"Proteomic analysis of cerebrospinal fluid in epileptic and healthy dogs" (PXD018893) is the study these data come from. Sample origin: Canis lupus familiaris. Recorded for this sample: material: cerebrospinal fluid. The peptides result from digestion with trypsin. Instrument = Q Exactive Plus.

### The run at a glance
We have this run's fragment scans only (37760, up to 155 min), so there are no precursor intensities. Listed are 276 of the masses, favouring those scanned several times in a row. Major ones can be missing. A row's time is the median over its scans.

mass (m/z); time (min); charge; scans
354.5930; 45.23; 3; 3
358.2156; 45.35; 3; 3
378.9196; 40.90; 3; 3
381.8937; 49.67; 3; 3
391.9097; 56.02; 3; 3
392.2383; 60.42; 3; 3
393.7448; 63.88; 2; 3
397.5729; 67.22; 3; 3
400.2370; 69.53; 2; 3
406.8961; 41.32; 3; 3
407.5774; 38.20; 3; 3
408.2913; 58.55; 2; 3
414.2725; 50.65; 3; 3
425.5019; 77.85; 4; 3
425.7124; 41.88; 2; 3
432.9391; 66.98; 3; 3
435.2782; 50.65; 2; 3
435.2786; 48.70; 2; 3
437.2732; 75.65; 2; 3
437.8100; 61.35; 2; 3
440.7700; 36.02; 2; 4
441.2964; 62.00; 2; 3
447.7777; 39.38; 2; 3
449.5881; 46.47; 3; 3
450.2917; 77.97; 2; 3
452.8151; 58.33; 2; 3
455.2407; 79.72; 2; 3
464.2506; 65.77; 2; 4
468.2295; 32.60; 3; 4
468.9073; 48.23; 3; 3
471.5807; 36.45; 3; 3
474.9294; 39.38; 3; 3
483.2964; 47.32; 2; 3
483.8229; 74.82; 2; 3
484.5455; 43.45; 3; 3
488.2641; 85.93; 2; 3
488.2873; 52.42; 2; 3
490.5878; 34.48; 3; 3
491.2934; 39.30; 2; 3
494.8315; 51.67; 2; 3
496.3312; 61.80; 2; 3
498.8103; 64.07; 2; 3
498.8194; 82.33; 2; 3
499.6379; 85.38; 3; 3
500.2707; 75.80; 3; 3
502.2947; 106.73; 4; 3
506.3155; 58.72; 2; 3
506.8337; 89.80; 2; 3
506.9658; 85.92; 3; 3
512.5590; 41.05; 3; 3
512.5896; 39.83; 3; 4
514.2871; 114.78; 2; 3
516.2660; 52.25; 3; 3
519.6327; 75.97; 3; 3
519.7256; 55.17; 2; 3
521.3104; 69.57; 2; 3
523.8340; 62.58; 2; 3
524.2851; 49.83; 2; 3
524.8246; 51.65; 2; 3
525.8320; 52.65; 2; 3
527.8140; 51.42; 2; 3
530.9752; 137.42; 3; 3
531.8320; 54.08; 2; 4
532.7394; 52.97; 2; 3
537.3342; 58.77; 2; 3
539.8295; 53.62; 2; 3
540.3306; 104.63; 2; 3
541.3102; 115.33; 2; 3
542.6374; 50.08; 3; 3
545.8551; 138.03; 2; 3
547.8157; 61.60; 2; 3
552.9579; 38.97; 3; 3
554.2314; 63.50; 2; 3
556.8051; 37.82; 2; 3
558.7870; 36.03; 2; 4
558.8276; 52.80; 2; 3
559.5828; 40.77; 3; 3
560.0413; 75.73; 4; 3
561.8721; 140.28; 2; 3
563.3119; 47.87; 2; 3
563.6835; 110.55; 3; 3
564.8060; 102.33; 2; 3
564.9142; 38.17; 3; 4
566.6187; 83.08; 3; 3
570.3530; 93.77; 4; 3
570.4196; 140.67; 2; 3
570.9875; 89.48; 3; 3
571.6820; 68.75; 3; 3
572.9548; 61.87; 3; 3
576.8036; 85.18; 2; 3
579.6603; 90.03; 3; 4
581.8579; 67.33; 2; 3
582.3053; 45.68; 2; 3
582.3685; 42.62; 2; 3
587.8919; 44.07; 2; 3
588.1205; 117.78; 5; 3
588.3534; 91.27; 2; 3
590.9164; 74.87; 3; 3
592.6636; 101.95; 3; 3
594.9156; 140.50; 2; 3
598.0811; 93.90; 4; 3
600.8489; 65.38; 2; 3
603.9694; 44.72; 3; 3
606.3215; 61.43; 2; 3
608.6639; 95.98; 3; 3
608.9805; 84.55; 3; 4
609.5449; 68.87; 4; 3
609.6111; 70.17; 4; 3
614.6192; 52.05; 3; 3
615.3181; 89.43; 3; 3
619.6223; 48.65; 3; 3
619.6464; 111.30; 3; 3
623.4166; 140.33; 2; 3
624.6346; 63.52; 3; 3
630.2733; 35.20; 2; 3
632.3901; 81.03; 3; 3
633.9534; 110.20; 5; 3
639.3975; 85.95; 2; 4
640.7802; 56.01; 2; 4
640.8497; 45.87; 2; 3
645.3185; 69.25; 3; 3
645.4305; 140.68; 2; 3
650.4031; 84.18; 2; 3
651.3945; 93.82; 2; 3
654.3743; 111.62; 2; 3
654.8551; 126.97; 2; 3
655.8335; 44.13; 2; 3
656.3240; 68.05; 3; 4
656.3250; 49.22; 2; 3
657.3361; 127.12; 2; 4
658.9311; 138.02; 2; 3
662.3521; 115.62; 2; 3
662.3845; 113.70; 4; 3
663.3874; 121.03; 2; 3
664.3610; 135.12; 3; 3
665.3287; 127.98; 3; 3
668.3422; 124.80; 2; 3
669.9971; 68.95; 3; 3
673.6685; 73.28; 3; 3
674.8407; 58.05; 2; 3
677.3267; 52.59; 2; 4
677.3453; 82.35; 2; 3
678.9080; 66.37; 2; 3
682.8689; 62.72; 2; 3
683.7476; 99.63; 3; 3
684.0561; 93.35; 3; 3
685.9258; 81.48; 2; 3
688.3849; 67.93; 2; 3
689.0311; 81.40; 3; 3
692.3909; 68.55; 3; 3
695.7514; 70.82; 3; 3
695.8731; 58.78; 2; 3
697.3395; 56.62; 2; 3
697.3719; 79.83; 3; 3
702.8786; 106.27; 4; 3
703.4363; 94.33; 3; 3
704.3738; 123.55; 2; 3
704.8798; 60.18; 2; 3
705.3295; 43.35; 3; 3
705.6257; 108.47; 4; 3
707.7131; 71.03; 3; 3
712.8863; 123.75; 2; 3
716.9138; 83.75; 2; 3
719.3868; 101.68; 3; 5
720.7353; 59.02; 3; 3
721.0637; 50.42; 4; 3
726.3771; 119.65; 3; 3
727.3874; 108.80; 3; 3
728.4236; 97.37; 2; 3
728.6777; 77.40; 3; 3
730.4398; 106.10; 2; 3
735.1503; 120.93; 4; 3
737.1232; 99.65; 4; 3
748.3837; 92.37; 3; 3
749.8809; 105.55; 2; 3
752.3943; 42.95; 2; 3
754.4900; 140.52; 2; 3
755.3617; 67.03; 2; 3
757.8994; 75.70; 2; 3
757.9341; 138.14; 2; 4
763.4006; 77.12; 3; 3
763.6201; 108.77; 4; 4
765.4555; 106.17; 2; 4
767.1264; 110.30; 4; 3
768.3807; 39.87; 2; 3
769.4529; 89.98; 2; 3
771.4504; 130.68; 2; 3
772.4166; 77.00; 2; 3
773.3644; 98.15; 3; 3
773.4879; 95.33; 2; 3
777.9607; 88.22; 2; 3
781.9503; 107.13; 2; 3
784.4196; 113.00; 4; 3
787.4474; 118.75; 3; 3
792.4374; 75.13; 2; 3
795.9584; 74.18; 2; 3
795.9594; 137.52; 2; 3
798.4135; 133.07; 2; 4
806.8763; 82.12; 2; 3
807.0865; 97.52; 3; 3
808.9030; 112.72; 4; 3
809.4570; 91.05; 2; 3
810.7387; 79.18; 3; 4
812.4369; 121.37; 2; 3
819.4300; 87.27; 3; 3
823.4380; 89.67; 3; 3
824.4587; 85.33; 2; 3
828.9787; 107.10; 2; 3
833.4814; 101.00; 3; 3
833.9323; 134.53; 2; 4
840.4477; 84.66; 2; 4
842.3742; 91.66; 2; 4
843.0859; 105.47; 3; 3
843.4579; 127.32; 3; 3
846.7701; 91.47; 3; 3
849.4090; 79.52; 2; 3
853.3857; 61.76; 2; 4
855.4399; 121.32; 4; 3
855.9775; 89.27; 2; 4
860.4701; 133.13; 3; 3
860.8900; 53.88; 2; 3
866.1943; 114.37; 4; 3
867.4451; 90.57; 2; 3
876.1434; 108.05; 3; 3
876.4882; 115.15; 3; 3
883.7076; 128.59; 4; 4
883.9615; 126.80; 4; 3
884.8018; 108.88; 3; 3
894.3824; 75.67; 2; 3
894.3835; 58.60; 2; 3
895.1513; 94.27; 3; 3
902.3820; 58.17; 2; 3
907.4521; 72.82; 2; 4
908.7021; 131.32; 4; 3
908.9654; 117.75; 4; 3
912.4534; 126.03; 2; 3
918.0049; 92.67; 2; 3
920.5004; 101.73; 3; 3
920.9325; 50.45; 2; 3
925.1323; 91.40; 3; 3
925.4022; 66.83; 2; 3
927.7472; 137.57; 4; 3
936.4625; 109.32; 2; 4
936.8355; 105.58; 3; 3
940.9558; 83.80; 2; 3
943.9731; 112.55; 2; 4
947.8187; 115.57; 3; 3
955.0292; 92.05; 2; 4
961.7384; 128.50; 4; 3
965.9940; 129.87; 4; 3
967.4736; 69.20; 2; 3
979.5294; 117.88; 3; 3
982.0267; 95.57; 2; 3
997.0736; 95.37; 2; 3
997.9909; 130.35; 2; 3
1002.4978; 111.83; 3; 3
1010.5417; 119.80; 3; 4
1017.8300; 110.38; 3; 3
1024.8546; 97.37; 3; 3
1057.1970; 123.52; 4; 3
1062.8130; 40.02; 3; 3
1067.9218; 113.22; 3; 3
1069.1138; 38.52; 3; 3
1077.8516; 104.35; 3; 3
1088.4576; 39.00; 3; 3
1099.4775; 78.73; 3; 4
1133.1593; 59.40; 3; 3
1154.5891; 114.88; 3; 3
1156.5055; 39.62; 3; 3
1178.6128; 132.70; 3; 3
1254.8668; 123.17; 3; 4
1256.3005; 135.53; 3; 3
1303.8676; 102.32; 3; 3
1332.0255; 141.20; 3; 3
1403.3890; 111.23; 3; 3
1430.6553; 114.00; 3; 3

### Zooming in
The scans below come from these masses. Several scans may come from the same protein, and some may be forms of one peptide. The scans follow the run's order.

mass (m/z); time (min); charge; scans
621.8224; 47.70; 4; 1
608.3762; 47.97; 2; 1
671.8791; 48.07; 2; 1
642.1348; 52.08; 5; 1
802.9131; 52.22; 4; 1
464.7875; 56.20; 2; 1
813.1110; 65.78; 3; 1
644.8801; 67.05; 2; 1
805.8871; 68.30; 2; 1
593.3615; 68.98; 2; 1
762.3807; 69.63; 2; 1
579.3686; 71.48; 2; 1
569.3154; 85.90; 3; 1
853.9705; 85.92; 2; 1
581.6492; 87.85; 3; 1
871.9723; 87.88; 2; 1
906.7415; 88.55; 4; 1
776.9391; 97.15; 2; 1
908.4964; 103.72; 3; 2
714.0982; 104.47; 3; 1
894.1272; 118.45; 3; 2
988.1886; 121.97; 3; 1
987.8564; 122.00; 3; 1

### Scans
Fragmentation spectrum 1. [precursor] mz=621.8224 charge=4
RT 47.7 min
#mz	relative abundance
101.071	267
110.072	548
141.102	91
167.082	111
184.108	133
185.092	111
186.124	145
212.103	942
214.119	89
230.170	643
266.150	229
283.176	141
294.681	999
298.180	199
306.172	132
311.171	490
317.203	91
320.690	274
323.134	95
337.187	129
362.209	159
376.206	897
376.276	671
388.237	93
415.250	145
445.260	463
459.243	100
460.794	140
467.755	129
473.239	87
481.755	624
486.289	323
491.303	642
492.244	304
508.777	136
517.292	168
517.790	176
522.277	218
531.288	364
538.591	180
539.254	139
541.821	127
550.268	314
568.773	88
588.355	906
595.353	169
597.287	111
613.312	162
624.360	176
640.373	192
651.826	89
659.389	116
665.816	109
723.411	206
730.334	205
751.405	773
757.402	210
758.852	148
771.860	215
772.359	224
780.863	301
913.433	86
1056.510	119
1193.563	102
Peak labels: 376.276 (y1), 491.303 (y2), 588.355 (y3), 294.681 (y3 2+), 659.389 (y4), 317.203 (b1), 445.260 (b2), 757.402 (b5), 1056.510 (b8), 1193.563 (b9), 597.287 (b9 2+), 665.816 (b10 2+), 730.334 (b11 2+), 780.863 (b12 2+), 913.433 (b15 2+), 771.860 (b12-H2O 2+), 772.359 (b12-NH3 2+), 266.150 (internal-PPA), 337.187 (internal-PPAA), 101.071 (Q immonium), 110.072 (H immonium), 230.170 (whole tag)
Peptide call: (+229.16)-SQPSQPSDHHETPPAAPDK(+229.16)
Estimated confidence: highly likely, 90%
Protein: Neural cell adhesion molecule L1-like protein (A0A8C0NJW6)

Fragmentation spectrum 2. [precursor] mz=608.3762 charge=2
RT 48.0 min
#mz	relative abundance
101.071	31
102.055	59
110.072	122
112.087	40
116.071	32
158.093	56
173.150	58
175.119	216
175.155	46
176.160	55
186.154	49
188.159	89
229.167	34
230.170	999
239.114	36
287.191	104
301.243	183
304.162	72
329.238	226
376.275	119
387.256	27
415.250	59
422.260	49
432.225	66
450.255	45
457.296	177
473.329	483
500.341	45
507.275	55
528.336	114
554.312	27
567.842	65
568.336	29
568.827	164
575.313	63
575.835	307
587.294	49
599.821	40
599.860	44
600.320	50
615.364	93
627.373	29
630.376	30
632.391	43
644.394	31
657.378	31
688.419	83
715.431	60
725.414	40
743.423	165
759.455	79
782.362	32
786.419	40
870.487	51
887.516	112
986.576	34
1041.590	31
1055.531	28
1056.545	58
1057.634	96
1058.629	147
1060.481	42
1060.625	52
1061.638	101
Peak labels: 376.275 (y1), 473.329 (y2), 688.419 (y4), 759.455 (y5), 887.516 (y6), 329.238 (b1), 457.296 (b2), 528.336 (b3), 615.364 (b4), 743.423 (b5), 870.487 (y6-NH3), 725.414 (b5-H2O), 301.243 (a1), 500.341 (a3), 715.431 (a5), 599.860 (precursor-NH3 2+), 101.071 (Q immonium), 230.170 (whole tag)
Peptide call: (+229.16)-VQASQPK(+229.16)
Estimated confidence: almost certain, 99%
Protein: Neural cell adhesion molecule L1-like protein (A0A8C0NJW6)

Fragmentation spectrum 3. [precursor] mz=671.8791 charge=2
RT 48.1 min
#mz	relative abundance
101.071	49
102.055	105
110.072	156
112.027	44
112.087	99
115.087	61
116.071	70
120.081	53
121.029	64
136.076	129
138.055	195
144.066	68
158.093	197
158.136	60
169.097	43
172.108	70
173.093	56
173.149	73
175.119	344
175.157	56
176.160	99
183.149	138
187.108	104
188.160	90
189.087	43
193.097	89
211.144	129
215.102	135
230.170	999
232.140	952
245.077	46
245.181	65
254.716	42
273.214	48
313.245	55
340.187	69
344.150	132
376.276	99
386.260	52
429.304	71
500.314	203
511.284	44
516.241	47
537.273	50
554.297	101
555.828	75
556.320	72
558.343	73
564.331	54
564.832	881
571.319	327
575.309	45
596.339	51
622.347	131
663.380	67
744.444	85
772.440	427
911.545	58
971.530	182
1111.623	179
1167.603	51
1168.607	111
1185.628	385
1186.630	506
Peak labels: 175.119 (y1), 232.140 (y2), 571.319 (y5), 500.314 (y7 2+), 564.832 (y8 2+), 622.347 (y9 2+), 215.102 (b2), 344.150 (b3), 772.440 (b5), 1111.623 (b8), 556.320 (b8 2+), 158.093 (y1-NH3), 554.297 (y5-NH3), 911.545 (y6-NH3), 555.828 (y8-H2O 2+), 187.108 (a2), 744.444 (a5), 183.149 (internal-PL-CO), 211.144 (internal-PL), 245.077 (internal-DE), 340.187 (internal-PLE), 429.304 (internal-AK(+229.16)), 558.343 (internal-EAK(+229.16)), 102.055 (E immonium), 112.087 (R-NH3 immonium), 230.170 (whole tag)
Peptide call: VDEAK(+229.16)PLEGR
Estimated confidence: almost certain, 98%
Protein: Neural cell adhesion molecule L1-like protein (A0A8C0NJW6)

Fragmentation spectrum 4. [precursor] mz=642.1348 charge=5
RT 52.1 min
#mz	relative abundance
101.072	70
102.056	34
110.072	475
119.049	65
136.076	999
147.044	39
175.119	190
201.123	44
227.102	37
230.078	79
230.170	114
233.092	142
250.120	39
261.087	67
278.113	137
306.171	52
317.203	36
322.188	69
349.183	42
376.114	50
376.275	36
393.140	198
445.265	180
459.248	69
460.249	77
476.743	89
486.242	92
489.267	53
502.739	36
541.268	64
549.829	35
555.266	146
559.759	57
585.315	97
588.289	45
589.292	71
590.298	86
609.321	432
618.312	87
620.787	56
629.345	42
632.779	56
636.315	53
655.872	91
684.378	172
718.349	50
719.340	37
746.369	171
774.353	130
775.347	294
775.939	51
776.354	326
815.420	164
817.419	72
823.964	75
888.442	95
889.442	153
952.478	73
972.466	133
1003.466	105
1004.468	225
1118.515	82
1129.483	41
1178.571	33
Relative to scan 1, this peptide measures about 722.38 Da heavier. Recurring here: scan 1's b1 and b2. Shifted by that mass, divided by the ion's charge: scan 1's y3 2+ to 655.872 (y9 2+ here).
Peak labels: 175.119 (y1), 549.829 (y7 2+), 655.872 (y9 2+), 823.964 (y13 2+), 817.419 (y20 3+), 317.203 (b1), 445.265 (b2), 629.345 (b4), 588.289 (b9-H2O 2+), 101.072 (Q immonium), 102.056 (E immonium), 110.072 (H immonium), 230.170 (whole tag)
Peptide call: (+229.16)-SQPSQPSDHHETPPAAPDK(+229.16)NPQNIR
Estimated confidence: about even, 60%
Protein: Neural cell adhesion molecule L1-like protein (A0A8C0NJW6), if the peptide is right

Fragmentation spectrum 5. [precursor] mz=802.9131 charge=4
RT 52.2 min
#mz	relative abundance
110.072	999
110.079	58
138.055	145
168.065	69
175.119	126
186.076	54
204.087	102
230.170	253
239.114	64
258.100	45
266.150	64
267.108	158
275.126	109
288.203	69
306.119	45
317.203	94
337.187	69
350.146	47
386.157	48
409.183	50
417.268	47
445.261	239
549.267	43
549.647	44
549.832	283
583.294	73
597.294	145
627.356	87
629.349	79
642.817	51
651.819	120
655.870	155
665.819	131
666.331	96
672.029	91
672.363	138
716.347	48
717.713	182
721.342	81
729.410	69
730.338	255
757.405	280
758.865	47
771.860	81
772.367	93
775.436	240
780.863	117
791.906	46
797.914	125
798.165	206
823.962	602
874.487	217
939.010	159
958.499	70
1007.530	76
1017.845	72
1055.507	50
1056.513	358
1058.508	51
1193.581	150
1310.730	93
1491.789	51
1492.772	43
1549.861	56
Peak labels: 175.119 (y1), 288.203 (y2), 627.356 (y5), 549.832 (y7 2+), 1310.730 (y9), 655.870 (y9 2+), 1549.861 (y12), 775.436 (y12 2+), 823.962 (y13 2+), 549.647 (y13 3+), 874.487 (y14 2+), 939.010 (y15 2+), 1007.530 (y16 2+), 672.029 (y16 3+), 717.713 (y17 3+), 317.203 (b1), 445.261 (b2), 629.349 (b4), 757.405 (b5), 1056.513 (b8), 1193.581 (b9), 597.294 (b9 2+), 665.819 (b10 2+), 730.338 (b11 2+), 780.863 (b12 2+), 721.342 (b11-H2O 2+), 771.860 (b12-H2O 2+), 417.268 (a2), 729.410 (a5), 797.914 (precursor-H2O 4+), 798.165 (precursor-NH3 4+), 239.114 (internal-HE-CO), 266.150 (internal-PPA), 267.108 (internal-HE), 275.126 (internal-HH), 337.187 (internal-PPAA), 549.267 (internal-PPAAPD), 110.072 (H immonium), 230.170 (whole tag), 672.363 (y16 3+ M+1), 772.367 (b12-H2O 2+ M+1)
Peptide call: (+229.16)-SQPSQPSDHHETPPAAPDK(+229.16)NPQNIR selected as M+2
Estimated confidence: almost certain, 99%
Protein: Neural cell adhesion molecule L1-like protein (A0A8C0NJW6)

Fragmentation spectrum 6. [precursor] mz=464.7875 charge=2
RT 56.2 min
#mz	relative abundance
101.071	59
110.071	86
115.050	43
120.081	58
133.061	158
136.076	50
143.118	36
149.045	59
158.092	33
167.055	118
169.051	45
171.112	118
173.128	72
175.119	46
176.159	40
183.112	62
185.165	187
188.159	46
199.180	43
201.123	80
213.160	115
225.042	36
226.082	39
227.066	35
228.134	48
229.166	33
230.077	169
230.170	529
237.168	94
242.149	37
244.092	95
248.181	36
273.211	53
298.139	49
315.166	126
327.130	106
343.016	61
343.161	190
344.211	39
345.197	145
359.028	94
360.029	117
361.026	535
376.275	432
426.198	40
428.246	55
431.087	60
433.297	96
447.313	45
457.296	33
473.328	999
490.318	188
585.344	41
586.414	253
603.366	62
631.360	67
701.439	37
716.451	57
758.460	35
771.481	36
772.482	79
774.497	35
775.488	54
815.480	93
Peak labels: 376.275 (y1), 473.328 (y2), 586.414 (y3), 701.439 (y4), 758.460 (y5), 815.480 (y6), 171.112 (b2), 228.134 (b3), 343.161 (b4), 143.118 (a2), 315.166 (a4), 230.077 (internal-GGD), 230.170 (whole tag)
Peptide call: IGGDLPK(+229.16)
Estimated confidence: almost certain, 99%
Protein: Neural cell adhesion molecule L1-like protein (A0A8C0NJW6)

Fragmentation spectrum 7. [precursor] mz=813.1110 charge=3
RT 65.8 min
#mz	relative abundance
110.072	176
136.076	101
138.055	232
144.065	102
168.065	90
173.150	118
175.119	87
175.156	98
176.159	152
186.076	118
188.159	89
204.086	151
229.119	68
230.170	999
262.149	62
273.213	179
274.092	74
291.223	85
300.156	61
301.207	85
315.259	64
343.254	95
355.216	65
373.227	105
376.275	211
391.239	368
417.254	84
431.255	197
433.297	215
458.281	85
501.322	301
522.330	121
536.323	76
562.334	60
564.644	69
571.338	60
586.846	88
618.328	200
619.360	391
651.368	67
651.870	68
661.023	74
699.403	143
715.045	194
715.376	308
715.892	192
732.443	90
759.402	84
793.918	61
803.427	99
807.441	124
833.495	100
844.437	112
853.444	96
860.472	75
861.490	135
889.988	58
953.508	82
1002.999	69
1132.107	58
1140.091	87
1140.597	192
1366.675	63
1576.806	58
Peak labels: 376.275 (y1), 433.297 (y2), 562.334 (y3), 619.360 (y4), 732.443 (y5), 833.495 (y6), 417.254 (y6 2+), 1366.675 (y11), 1576.806 (y13), 861.490 (b4), 431.255 (b4 2+), 536.323 (b6 2+), 586.846 (b7 2+), 651.368 (b8 2+), 715.892 (b9 2+), 759.402 (b10 2+), 853.444 (b12 2+), 1002.999 (b15 2+), 793.918 (b11-H2O 2+), 844.437 (b12-H2O 2+), 807.441 (precursor-NH3 3+), 300.156 (internal-LGE), 230.170 (whole tag), 651.870 (b8 2+ M+1)
Peptide call: (+229.16)-GC(+57.02)GK(+229.16)PITEESSTLGEGK(+229.16)
Estimated confidence: almost certain, 99%
Protein: a variant or close relative of Neural cell adhesion molecule L1-like protein (A0A8C0NJW6)

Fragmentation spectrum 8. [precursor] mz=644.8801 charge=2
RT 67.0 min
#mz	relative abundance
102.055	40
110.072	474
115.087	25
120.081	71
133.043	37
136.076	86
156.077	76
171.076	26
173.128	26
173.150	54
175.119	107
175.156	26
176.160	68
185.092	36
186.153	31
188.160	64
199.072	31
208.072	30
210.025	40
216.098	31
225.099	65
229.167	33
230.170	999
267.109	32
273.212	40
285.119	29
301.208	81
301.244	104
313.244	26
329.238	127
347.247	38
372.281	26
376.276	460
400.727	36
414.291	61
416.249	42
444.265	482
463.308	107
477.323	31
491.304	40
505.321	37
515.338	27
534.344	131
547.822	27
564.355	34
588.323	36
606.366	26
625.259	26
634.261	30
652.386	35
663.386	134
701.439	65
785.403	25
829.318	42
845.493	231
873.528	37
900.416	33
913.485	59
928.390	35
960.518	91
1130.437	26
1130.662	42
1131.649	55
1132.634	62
Peak labels: 376.276 (y1), 491.304 (y2), 701.439 (y4), 845.493 (y6), 960.518 (y7), 329.238 (b1), 444.265 (b2), 588.323 (b4), 913.485 (b7), 301.244 (a1), 230.170 (whole tag)
Peptide call: (+229.16)-VN(+0.98)GSPIDK(+229.16)
Estimated confidence: almost certain, 98%
Protein: Neural cell adhesion molecule L1-like protein (A0A8C0NJW6)

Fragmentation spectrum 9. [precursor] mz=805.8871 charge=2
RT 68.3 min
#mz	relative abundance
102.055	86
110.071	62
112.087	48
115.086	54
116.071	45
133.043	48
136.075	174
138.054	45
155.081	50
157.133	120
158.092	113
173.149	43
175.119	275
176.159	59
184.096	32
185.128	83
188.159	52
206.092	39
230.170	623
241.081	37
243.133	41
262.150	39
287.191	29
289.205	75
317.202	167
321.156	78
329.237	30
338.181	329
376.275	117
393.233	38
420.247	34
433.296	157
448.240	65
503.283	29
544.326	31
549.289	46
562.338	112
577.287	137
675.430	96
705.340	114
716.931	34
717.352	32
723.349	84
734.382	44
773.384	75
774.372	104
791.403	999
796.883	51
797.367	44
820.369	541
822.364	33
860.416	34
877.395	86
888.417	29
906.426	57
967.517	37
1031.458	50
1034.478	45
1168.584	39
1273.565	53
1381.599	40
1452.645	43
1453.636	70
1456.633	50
Peak labels: 175.119 (y1), 338.181 (y2), 734.382 (y6), 791.403 (y7), 906.426 (y8), 1034.478 (y9), 317.202 (b1), 448.240 (b2), 577.287 (b3), 705.340 (b4), 820.369 (b5), 877.395 (b6), 1031.458 (b8), 158.092 (y1-NH3), 321.156 (y2-NH3), 717.352 (y6-NH3), 773.384 (y7-H2O), 774.372 (y7-NH3), 888.417 (y8-H2O), 289.205 (a1), 420.247 (a2), 549.289 (a3), 796.883 (precursor-H2O 2+), 797.367 (precursor-NH3 2+), 155.081 (internal-GP), 243.133 (internal-LE), 102.055 (E immonium), 112.087 (R-NH3 immonium), 136.075 (Y immonium), 230.170 (whole tag)
Peptide call: (+229.16)-SMEQN(+0.98)GPGLEYR
Estimated confidence: almost certain, 99%
Protein: Neural cell adhesion molecule L1-like protein (A0A8C0NJW6)

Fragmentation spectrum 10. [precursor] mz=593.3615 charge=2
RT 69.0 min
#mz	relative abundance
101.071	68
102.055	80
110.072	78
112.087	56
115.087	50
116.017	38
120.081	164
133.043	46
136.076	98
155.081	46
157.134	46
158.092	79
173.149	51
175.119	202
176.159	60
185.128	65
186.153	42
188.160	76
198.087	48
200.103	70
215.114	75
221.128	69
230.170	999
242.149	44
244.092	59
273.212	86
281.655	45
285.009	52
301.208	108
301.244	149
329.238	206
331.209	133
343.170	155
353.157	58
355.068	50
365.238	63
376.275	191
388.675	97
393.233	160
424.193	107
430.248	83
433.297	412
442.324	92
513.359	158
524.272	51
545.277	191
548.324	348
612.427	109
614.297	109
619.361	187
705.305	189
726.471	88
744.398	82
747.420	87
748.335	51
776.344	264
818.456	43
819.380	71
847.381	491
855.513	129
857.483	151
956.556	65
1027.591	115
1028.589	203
Peak labels: 175.119 (y1), 331.209 (y3), 744.398 (y7), 857.483 (y8), 329.238 (b1), 442.324 (b2), 513.359 (b3), 612.427 (b4), 726.471 (b5), 855.513 (b6), 158.092 (y1-NH3), 215.114 (y2-NH3), 301.244 (a1), 102.055 (E immonium), 112.087 (R-NH3 immonium), 230.170 (whole tag)
Peptide call: (+229.16)-VIAVNEVGR
Estimated confidence: almost certain, 99%
Protein: Neural cell adhesion molecule L1-like protein (A0A8C0NJW6)

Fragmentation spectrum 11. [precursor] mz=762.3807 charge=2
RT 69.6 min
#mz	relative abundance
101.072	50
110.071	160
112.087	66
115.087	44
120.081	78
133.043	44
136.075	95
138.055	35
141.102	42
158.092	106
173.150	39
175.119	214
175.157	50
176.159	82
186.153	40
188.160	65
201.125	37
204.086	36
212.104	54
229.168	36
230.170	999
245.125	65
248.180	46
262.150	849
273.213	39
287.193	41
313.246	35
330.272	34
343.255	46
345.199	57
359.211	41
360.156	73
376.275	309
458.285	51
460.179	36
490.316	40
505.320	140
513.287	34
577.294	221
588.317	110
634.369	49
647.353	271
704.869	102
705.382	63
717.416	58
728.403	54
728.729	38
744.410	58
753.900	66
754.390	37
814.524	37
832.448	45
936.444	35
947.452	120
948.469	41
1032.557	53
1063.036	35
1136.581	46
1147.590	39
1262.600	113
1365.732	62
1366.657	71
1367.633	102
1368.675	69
Peak labels: 175.119 (y1), 262.150 (y2), 577.294 (y5), 936.444 (y8), 647.353 (y9 2+), 704.869 (y10 2+), 588.317 (b3), 832.448 (b5), 947.452 (b6), 1147.590 (b8), 1262.600 (b9), 158.092 (y1-NH3), 245.125 (y2-NH3), 360.156 (y3-NH3), 717.416 (internal-DK(+229.16)PF), 112.087 (R-NH3 immonium), 120.081 (F immonium), 230.170 (whole tag)
Peptide call: DDK(+229.16)PFDLSDSR
Estimated confidence: almost certain, 99%
Protein: Neural cell adhesion molecule L1-like protein (A0A8C0NJW6)

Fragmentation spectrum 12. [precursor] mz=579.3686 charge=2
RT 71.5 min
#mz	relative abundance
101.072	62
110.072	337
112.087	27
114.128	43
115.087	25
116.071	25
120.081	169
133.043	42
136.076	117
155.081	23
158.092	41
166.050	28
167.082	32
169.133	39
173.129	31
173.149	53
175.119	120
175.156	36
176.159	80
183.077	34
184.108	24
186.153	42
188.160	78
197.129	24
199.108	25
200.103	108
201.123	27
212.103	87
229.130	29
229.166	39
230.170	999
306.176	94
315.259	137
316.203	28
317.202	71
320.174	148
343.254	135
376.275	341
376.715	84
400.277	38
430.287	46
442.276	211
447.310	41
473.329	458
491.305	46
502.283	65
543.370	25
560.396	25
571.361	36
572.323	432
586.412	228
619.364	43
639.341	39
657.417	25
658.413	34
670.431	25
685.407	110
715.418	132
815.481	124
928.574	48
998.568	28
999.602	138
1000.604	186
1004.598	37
Against scan 6, the neutral mass is about 229.16 Da heavier. Recurring here: scan 6's y1, y2, y3 and y6. Moved by the same mass: that scan's b2 to 400.277, b4 to 572.323.
Peak labels: 376.275 (y1), 473.329 (y2), 586.412 (y3), 815.481 (y6), 343.254 (b1), 400.277 (b2), 572.323 (b4), 685.407 (b5), 315.259 (a1), 657.417 (a5), 230.170 (whole tag)
Peptide call: (+229.16)-IGGDLPK(+229.16)
Estimated confidence: almost certain, 98%
Protein: Neural cell adhesion molecule L1-like protein (A0A8C0NJW6)

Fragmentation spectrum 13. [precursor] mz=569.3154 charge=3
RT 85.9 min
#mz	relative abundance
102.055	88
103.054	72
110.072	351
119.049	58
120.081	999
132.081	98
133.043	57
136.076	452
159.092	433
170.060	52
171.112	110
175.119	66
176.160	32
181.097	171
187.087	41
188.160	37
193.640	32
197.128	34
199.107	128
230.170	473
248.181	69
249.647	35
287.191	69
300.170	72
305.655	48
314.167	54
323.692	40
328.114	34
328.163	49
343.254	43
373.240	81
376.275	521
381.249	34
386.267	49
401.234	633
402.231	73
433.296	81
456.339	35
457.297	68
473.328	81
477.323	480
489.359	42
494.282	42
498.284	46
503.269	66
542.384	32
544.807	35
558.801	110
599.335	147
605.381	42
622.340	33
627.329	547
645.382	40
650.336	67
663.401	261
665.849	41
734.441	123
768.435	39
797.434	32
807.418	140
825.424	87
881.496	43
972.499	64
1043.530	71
Peak labels: 376.275 (y1), 477.323 (y2), 663.401 (y3), 734.441 (y4), 287.191 (b1), 401.234 (b2), 498.284 (b3), 627.329 (b4), 825.424 (b6), 972.499 (b7), 1043.530 (b8), 323.692 (y3-NH3 2+), 807.418 (b6-H2O), 373.240 (a2), 599.335 (a4), 797.434 (a6), 171.112 (internal-PT-CO), 181.097 (internal-PT-H2O), 199.107 (internal-PT), 102.055 (E immonium), 120.081 (F immonium), 159.092 (W immonium), 230.170 (whole tag)
Peptide call: (+229.16)-GNPEPTFAWTK(+229.16)
Estimated confidence: almost certain, 99%
Protein: Neural cell adhesion molecule L1-like protein (A0A8C0NJW6)

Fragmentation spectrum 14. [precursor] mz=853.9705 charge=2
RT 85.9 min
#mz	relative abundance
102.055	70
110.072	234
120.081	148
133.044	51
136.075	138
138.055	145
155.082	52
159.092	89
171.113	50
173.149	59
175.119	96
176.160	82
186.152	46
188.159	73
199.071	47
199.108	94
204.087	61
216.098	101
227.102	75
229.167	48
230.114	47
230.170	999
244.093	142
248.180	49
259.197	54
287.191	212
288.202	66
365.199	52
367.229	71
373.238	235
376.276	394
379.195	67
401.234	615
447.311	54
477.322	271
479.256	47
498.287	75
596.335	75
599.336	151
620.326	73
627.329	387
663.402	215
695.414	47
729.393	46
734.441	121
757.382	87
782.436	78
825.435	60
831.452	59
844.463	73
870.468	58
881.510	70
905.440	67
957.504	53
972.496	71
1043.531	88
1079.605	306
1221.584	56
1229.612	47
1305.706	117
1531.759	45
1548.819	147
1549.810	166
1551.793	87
Peak labels: 376.276 (y1), 477.322 (y2), 663.402 (y3), 734.441 (y4), 881.510 (y5), 1079.605 (y7), 1305.706 (y9), 287.191 (b1), 401.234 (b2), 498.287 (b3), 627.329 (b4), 825.435 (b6), 972.496 (b7), 1043.531 (b8), 1229.612 (b9), 259.197 (a1), 373.238 (a2), 599.336 (a4), 844.463 (precursor-H2O 2+), 171.113 (internal-PT-CO), 199.108 (internal-PT), 227.102 (internal-PE), 102.055 (E immonium), 120.081 (F immonium), 159.092 (W immonium), 230.170 (whole tag)
Peptide call: (+229.16)-GNPEPTFAWTK(+229.16) selected as M+1
Estimated confidence: almost certain, 99%
Protein: Neural cell adhesion molecule L1-like protein (A0A8C0NJW6)

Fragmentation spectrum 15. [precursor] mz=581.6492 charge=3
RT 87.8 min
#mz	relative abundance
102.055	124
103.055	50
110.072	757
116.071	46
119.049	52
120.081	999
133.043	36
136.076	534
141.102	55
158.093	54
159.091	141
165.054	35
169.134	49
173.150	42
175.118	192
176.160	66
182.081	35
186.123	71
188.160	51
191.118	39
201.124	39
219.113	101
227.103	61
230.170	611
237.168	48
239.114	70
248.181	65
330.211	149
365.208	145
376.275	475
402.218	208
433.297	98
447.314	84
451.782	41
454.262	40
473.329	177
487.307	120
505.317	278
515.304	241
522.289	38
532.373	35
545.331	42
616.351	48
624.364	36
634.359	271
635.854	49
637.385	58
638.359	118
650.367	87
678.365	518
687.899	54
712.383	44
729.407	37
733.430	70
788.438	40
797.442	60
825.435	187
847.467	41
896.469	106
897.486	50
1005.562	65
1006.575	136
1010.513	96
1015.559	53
Peak labels: 376.275 (y1), 505.317 (y2), 634.359 (y3), 733.430 (y4), 847.467 (y5), 402.218 (b2), 515.304 (b3), 678.365 (b4), 825.435 (b5), 896.469 (b6), 1010.513 (b7), 616.351 (y3-H2O), 487.307 (a3), 650.367 (a4), 797.442 (a5), 191.118 (internal-FA-CO), 219.113 (internal-FA), 102.055 (E immonium), 120.081 (F immonium), 136.076 (Y immonium), 230.170 (whole tag)
Peptide call: (+229.16)-GDLYFANVEEK(+229.16)
Estimated confidence: almost certain, 99%
Protein: Neural cell adhesion molecule L1-like protein (A0A8C0NJW6)

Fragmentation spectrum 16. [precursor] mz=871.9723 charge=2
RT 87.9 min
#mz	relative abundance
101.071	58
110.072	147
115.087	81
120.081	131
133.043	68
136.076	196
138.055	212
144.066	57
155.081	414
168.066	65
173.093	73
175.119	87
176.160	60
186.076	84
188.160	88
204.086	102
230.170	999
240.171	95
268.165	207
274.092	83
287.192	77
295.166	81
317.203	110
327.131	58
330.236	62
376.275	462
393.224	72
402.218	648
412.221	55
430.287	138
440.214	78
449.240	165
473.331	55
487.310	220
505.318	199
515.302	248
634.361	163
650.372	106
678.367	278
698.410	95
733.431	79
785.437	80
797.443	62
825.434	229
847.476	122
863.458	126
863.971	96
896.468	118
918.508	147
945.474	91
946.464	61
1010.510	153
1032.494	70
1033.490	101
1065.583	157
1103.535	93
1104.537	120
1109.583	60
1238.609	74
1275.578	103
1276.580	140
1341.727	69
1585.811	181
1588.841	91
The same neutral mass as scan 15, in a different charge state and at about the same time. The peaks in common include scan 15's b5, b6, b7, y1, y2, y3, y4 and y5.
Peak labels: 376.275 (y1), 505.318 (y2), 634.361 (y3), 733.431 (y4), 847.476 (y5), 918.508 (y6), 1065.583 (y7), 1341.727 (y9), 287.192 (b1), 402.218 (b2), 515.302 (b3), 678.367 (b4), 825.434 (b5), 896.468 (b6), 1010.510 (b7), 1109.583 (b8), 487.310 (a3), 650.372 (a4), 797.443 (a5), 863.458 (precursor-NH3 2+), 120.081 (F immonium), 136.076 (Y immonium), 230.170 (whole tag)
Peptide call: (+229.16)-GDLYFANVEEK(+229.16)
Estimated confidence: almost certain, 99%
Protein: Neural cell adhesion molecule L1-like protein (A0A8C0NJW6)

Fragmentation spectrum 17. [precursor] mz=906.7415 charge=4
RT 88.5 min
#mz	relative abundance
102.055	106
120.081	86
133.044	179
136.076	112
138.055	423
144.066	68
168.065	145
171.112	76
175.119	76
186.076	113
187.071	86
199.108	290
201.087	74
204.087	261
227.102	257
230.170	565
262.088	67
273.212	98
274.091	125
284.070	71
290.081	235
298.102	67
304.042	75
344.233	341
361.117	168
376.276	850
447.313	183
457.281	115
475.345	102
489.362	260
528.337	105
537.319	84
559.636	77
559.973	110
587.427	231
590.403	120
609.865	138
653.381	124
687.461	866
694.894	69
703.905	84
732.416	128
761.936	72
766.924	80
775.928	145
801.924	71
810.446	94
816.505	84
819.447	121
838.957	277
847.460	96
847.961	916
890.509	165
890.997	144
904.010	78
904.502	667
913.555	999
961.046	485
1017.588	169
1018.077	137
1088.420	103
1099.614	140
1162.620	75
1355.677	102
Peak labels: 376.276 (y1), 489.362 (y2), 590.403 (y3), 687.461 (y4), 344.233 (y4 2+), 816.505 (y5), 913.555 (y6), 457.281 (y6 2+), 1099.614 (y8), 587.427 (b1), 528.337 (b6 2+), 609.865 (b7 2+), 653.381 (b8 2+), 703.905 (b9 2+), 732.416 (b10 2+), 775.928 (b11 2+), 819.447 (b12 2+), 847.961 (b13 2+), 904.502 (b14 2+), 961.046 (b15 2+), 1017.588 (b16 2+), 694.894 (b9-H2O 2+), 766.924 (b11-H2O 2+), 810.446 (b12-H2O 2+), 838.957 (b13-H2O 2+), 171.112 (internal-GI), 187.071 (internal-EG), 199.108 (internal-PT), 201.087 (internal-EA), 227.102 (internal-EP), 262.088 (internal-C(+57.02)E-CO), 290.081 (internal-C(+57.02)E), 361.117 (internal-C(+57.02)EA), 102.055 (E immonium), 133.044 (C(cam) immonium), 136.076 (Y immonium), 230.170 (whole tag)
Peptide call: (+229.16)-K(+229.16)PQSGVYSTGSSGILLC(+57.02)EAEGEPEPTIK(+229.16) selected as M+2
Estimated confidence: almost certain, 99%
Protein: Neural cell adhesion molecule L1-like protein (A0A8C0NJW6)

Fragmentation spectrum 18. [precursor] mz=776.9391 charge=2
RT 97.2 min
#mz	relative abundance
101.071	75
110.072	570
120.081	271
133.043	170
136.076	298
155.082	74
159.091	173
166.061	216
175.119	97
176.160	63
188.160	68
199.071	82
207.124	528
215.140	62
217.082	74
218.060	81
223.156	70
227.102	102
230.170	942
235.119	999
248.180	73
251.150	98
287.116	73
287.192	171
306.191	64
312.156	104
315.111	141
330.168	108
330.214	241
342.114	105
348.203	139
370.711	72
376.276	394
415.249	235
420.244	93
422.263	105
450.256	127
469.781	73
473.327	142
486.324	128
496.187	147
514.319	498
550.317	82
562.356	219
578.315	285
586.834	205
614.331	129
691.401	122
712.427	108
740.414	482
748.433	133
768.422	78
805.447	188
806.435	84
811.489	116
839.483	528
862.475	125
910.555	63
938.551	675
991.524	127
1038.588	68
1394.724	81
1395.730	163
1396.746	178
Peak labels: 376.276 (y1), 562.356 (y2), 748.433 (y3), 862.475 (y4), 287.192 (b1), 450.256 (b2), 578.315 (b3), 691.401 (b4), 805.447 (b5), 991.524 (b6), 422.263 (a2), 550.317 (a3), 768.422 (precursor-NH3 2+), 101.071 (Q immonium), 136.076 (Y immonium), 159.091 (W immonium), 230.170 (whole tag)
Peptide call: (+229.16)-GYQINWWK(+229.16)
Estimated confidence: almost certain, 99%
Protein: Neural cell adhesion molecule L1-like protein (A0A8C0NJW6)

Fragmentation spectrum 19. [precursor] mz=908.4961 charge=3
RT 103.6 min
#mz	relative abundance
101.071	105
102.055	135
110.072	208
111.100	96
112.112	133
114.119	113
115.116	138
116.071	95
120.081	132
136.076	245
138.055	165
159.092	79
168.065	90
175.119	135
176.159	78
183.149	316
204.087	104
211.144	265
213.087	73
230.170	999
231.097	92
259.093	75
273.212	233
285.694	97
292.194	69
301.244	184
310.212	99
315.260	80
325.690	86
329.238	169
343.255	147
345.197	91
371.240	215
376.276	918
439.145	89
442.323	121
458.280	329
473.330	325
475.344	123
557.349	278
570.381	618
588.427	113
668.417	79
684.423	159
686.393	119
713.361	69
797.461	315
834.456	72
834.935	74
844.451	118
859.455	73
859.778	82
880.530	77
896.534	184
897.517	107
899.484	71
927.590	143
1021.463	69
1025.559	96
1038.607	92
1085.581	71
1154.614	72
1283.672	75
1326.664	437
Peak labels: 376.276 (y1), 473.330 (y2), 570.381 (y3), 285.694 (y3 2+), 684.423 (y4), 844.451 (y5), 343.255 (b1), 458.280 (b2), 668.417 (b4), 797.461 (b5), 896.534 (b6), 1025.559 (b7), 1154.614 (b8), 1326.664 (b10), 315.260 (a1), 310.212 (internal-PIV), 101.071 (Q immonium), 102.055 (E immonium), 230.170 (whole tag)
Peptide call: (+229.16)-IDPLEVEEGDPIVLQC(+57.02)NPPK(+229.16) selected as M+3
Estimated confidence: almost certain, 99%
Protein: Neural cell adhesion molecule L1-like protein (A0A8C0NJW6)

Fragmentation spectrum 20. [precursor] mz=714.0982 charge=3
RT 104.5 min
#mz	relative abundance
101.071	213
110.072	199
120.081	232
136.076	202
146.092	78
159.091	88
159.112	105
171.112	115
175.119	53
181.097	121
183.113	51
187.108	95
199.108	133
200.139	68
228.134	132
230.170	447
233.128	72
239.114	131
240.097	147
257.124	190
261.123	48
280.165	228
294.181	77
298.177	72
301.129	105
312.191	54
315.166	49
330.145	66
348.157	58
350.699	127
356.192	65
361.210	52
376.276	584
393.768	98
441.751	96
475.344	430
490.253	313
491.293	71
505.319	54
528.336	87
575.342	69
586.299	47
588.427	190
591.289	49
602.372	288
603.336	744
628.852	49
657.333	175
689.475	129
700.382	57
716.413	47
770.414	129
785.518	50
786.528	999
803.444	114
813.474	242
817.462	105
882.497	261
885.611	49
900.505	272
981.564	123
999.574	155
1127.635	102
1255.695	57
Peak labels: 376.276 (y1), 475.344 (y2), 588.427 (y3), 689.475 (y4), 786.528 (y5), 393.768 (y5 2+), 361.210 (b1), 490.253 (b2), 603.336 (b3), 813.474 (b5), 900.505 (b6), 999.574 (b7), 1127.635 (b8), 1255.695 (b9), 882.497 (b6-H2O), 981.564 (b7-H2O), 575.342 (a3), 159.112 (internal-SV-CO), 171.112 (internal-PT-CO), 181.097 (internal-PT-H2O), 187.108 (internal-SV), 199.108 (internal-PT), 200.139 (internal-VQ-CO), 228.134 (internal-VQ), 257.124 (internal-QQ), 280.165 (internal-PLS-H2O), 294.181 (internal-PTI-H2O), 298.177 (internal-PLS), 312.191 (internal-PTI), 315.166 (internal-SVQ), 356.192 (internal-VQQ), 101.071 (Q immonium), 230.170 (whole tag)
Peptide call: (+229.16)-MEIPLSVQQVPTIVK(+229.16)
Estimated confidence: almost certain, 99%
Protein: Neural cell adhesion molecule L1-like protein (A0A8C0NJW6)

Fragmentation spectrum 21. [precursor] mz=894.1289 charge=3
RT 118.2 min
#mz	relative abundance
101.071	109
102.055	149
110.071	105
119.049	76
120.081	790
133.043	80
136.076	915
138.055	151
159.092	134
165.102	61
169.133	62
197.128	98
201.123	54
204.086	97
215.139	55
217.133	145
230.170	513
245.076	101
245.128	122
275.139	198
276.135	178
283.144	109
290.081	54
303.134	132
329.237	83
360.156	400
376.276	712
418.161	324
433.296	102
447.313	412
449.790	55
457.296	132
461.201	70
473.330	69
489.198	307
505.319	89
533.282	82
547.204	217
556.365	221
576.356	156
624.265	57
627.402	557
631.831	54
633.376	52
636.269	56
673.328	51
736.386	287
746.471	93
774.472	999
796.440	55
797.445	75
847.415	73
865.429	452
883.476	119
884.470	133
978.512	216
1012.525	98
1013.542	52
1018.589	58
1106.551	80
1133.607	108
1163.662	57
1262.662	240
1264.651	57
Peak labels: 376.276 (y1), 447.313 (y2), 576.356 (y3), 736.386 (y4), 865.429 (y5), 978.512 (y6), 329.237 (b1), 457.296 (b2), 556.365 (b3), 627.402 (b4), 774.472 (b5), 1018.589 (b7), 1262.662 (b9), 847.415 (y5-H2O), 746.471 (a5), 217.133 (internal-FP-CO), 245.076 (internal-DE), 245.128 (internal-FP), 276.135 (internal-FQ), 290.081 (internal-EC(+57.02)), 360.156 (internal-PFD), 489.198 (internal-PFDE), 101.071 (Q immonium), 102.055 (E immonium), 120.081 (F immonium), 133.043 (C(cam) immonium), 136.076 (Y immonium), 230.170 (whole tag)
Peptide call: (+229.16)-VQVAFPFDEYFQIEC(+57.02)EAK(+229.16) selected as M+2
Estimated confidence: almost certain, 99%
Protein: Neural cell adhesion molecule L1-like protein (A0A8C0NJW6)

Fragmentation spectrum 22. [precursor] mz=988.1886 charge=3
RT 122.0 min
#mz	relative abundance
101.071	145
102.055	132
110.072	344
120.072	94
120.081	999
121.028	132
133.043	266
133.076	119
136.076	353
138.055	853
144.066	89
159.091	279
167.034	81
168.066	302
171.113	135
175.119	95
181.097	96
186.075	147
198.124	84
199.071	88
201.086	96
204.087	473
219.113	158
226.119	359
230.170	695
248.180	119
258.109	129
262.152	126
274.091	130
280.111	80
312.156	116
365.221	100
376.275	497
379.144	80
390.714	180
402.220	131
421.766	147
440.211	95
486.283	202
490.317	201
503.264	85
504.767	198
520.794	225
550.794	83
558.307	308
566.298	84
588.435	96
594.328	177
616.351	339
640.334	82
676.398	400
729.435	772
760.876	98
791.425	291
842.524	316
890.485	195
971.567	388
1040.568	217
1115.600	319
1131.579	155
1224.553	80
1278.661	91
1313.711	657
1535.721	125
Peak labels: 376.275 (y1), 490.317 (y2), 676.398 (y3), 791.425 (y4), 890.485 (y5), 1115.600 (y7), 558.307 (y7 2+), 1313.711 (y9), 402.220 (b2), 503.264 (b3), 616.351 (b4), 729.435 (b5), 842.524 (b6), 971.567 (b7), 1131.579 (b8), 1278.661 (b9), 171.113 (internal-GL), 198.124 (internal-PQ-CO), 201.086 (internal-AE), 219.113 (internal-FA), 226.119 (internal-PQ), 258.109 (internal-AEG), 379.144 (internal-C(+57.02)FA), 440.211 (internal-PQVD), 101.071 (Q immonium), 102.055 (E immonium), 120.081 (F immonium), 133.043 (C(cam) immonium), 159.091 (W immonium), 230.170 (whole tag)
Peptide call: (+229.16)-GDTLLLEC(+57.02)FAEGLPTPQVDWNK(+229.16) selected as M+1
Estimated confidence: almost certain, 99%
Protein: Neural cell adhesion molecule L1-like protein (A0A8C0NJW6)

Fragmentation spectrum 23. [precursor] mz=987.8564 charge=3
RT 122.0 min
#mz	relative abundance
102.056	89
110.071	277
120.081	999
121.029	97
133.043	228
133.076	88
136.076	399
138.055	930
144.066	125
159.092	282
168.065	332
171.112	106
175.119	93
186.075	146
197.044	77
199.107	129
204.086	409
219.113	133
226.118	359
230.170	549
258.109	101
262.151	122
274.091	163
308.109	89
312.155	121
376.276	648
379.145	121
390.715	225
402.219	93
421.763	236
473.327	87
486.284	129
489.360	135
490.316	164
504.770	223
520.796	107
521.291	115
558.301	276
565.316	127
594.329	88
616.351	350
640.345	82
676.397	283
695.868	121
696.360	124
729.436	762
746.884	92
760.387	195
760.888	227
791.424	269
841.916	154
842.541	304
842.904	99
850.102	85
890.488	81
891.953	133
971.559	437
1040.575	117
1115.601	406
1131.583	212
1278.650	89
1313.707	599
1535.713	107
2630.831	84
Peak labels: 376.276 (y1), 490.316 (y2), 676.397 (y3), 791.424 (y4), 890.488 (y5), 1115.601 (y7), 558.301 (y7 2+), 1313.707 (y9), 402.219 (b2), 616.351 (b4), 729.436 (b5), 971.559 (b7), 1131.583 (b8), 1278.650 (b9), 171.112 (internal-GL), 199.107 (internal-PT), 219.113 (internal-FA), 226.118 (internal-PQ), 258.109 (internal-AEG), 379.145 (internal-C(+57.02)FA), 102.056 (E immonium), 120.081 (F immonium), 133.043 (C(cam) immonium), 159.092 (W immonium), 230.170 (whole tag)
Peptide call: (+229.16)-GDTLLLEC(+57.02)FAEGLPTPQVDWNK(+229.16)
Estimated confidence: almost certain, 99%
Protein: Neural cell adhesion molecule L1-like protein (A0A8C0NJW6)

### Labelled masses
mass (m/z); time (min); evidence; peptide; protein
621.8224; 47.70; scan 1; (+229.16)-SQPSQPSDHHETPPAAPDK(+229.16); Neural cell adhesion molecule L1-like protein (A0A8C0NJW6)
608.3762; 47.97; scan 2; (+229.16)-VQASQPK(+229.16); Neural cell adhesion molecule L1-like protein (A0A8C0NJW6)
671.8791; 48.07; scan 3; VDEAK(+229.16)PLEGR; Neural cell adhesion molecule L1-like protein (A0A8C0NJW6)
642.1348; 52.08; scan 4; (+229.16)-SQPSQPSDHHETPPAAPDK(+229.16)NPQNIR (uncertain); Neural cell adhesion molecule L1-like protein (A0A8C0NJW6), if the peptide is right
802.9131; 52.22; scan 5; (+229.16)-SQPSQPSDHHETPPAAPDK(+229.16)NPQNIR selected as M+2; Neural cell adhesion molecule L1-like protein (A0A8C0NJW6)
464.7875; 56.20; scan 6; IGGDLPK(+229.16); Neural cell adhesion molecule L1-like protein (A0A8C0NJW6)
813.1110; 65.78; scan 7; (+229.16)-GC(+57.02)GK(+229.16)PITEESSTLGEGK(+229.16); a variant or close relative of Neural cell adhesion molecule L1-like protein (A0A8C0NJW6)
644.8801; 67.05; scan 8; (+229.16)-VN(+0.98)GSPIDK(+229.16); Neural cell adhesion molecule L1-like protein (A0A8C0NJW6)
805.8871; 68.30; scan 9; (+229.16)-SMEQN(+0.98)GPGLEYR; Neural cell adhesion molecule L1-like protein (A0A8C0NJW6)
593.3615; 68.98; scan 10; (+229.16)-VIAVNEVGR; Neural cell adhesion molecule L1-like protein (A0A8C0NJW6)
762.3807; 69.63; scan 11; DDK(+229.16)PFDLSDSR; Neural cell adhesion molecule L1-like protein (A0A8C0NJW6)
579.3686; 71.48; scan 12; (+229.16)-IGGDLPK(+229.16); Neural cell adhesion molecule L1-like protein (A0A8C0NJW6)
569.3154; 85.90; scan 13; (+229.16)-GNPEPTFAWTK(+229.16); Neural cell adhesion molecule L1-like protein (A0A8C0NJW6)
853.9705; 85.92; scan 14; (+229.16)-GNPEPTFAWTK(+229.16) selected as M+1; Neural cell adhesion molecule L1-like protein (A0A8C0NJW6)
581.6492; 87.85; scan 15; (+229.16)-GDLYFANVEEK(+229.16); Neural cell adhesion molecule L1-like protein (A0A8C0NJW6)
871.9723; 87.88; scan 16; (+229.16)-GDLYFANVEEK(+229.16); Neural cell adhesion molecule L1-like protein (A0A8C0NJW6)
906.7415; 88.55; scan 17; (+229.16)-K(+229.16)PQSGVYSTGSSGILLC(+57.02)EAEGEPEPTIK(+229.16) selected as M+2; Neural cell adhesion molecule L1-like protein (A0A8C0NJW6)
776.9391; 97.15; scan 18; (+229.16)-GYQINWWK(+229.16); Neural cell adhesion molecule L1-like protein (A0A8C0NJW6)
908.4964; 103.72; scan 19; (+229.16)-IDPLEVEEGDPIVLQC(+57.02)NPPK(+229.16) selected as M+3; Neural cell adhesion molecule L1-like protein (A0A8C0NJW6)
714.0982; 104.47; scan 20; (+229.16)-MEIPLSVQQVPTIVK(+229.16); Neural cell adhesion molecule L1-like protein (A0A8C0NJW6)
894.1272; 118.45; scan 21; (+229.16)-VQVAFPFDEYFQIEC(+57.02)EAK(+229.16) selected as M+2; Neural cell adhesion molecule L1-like protein (A0A8C0NJW6)
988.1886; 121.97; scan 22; (+229.16)-GDTLLLEC(+57.02)FAEGLPTPQVDWNK(+229.16) selected as M+1; Neural cell adhesion molecule L1-like protein (A0A8C0NJW6)
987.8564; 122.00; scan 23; (+229.16)-GDTLLLEC(+57.02)FAEGLPTPQVDWNK(+229.16); Neural cell adhesion molecule L1-like protein (A0A8C0NJW6)

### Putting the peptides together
- Scans 1, 2, 3, 5, 6, 7, 8, 9, 10, 11, 12, 13, 14, 15, 16, 17, 18, 19, 20, 21, 22 and 23: 18 peptides of Neural cell adhesion molecule L1-like protein (A0A8C0NJW6) or of its close relatives. Scan 4 may belong here too.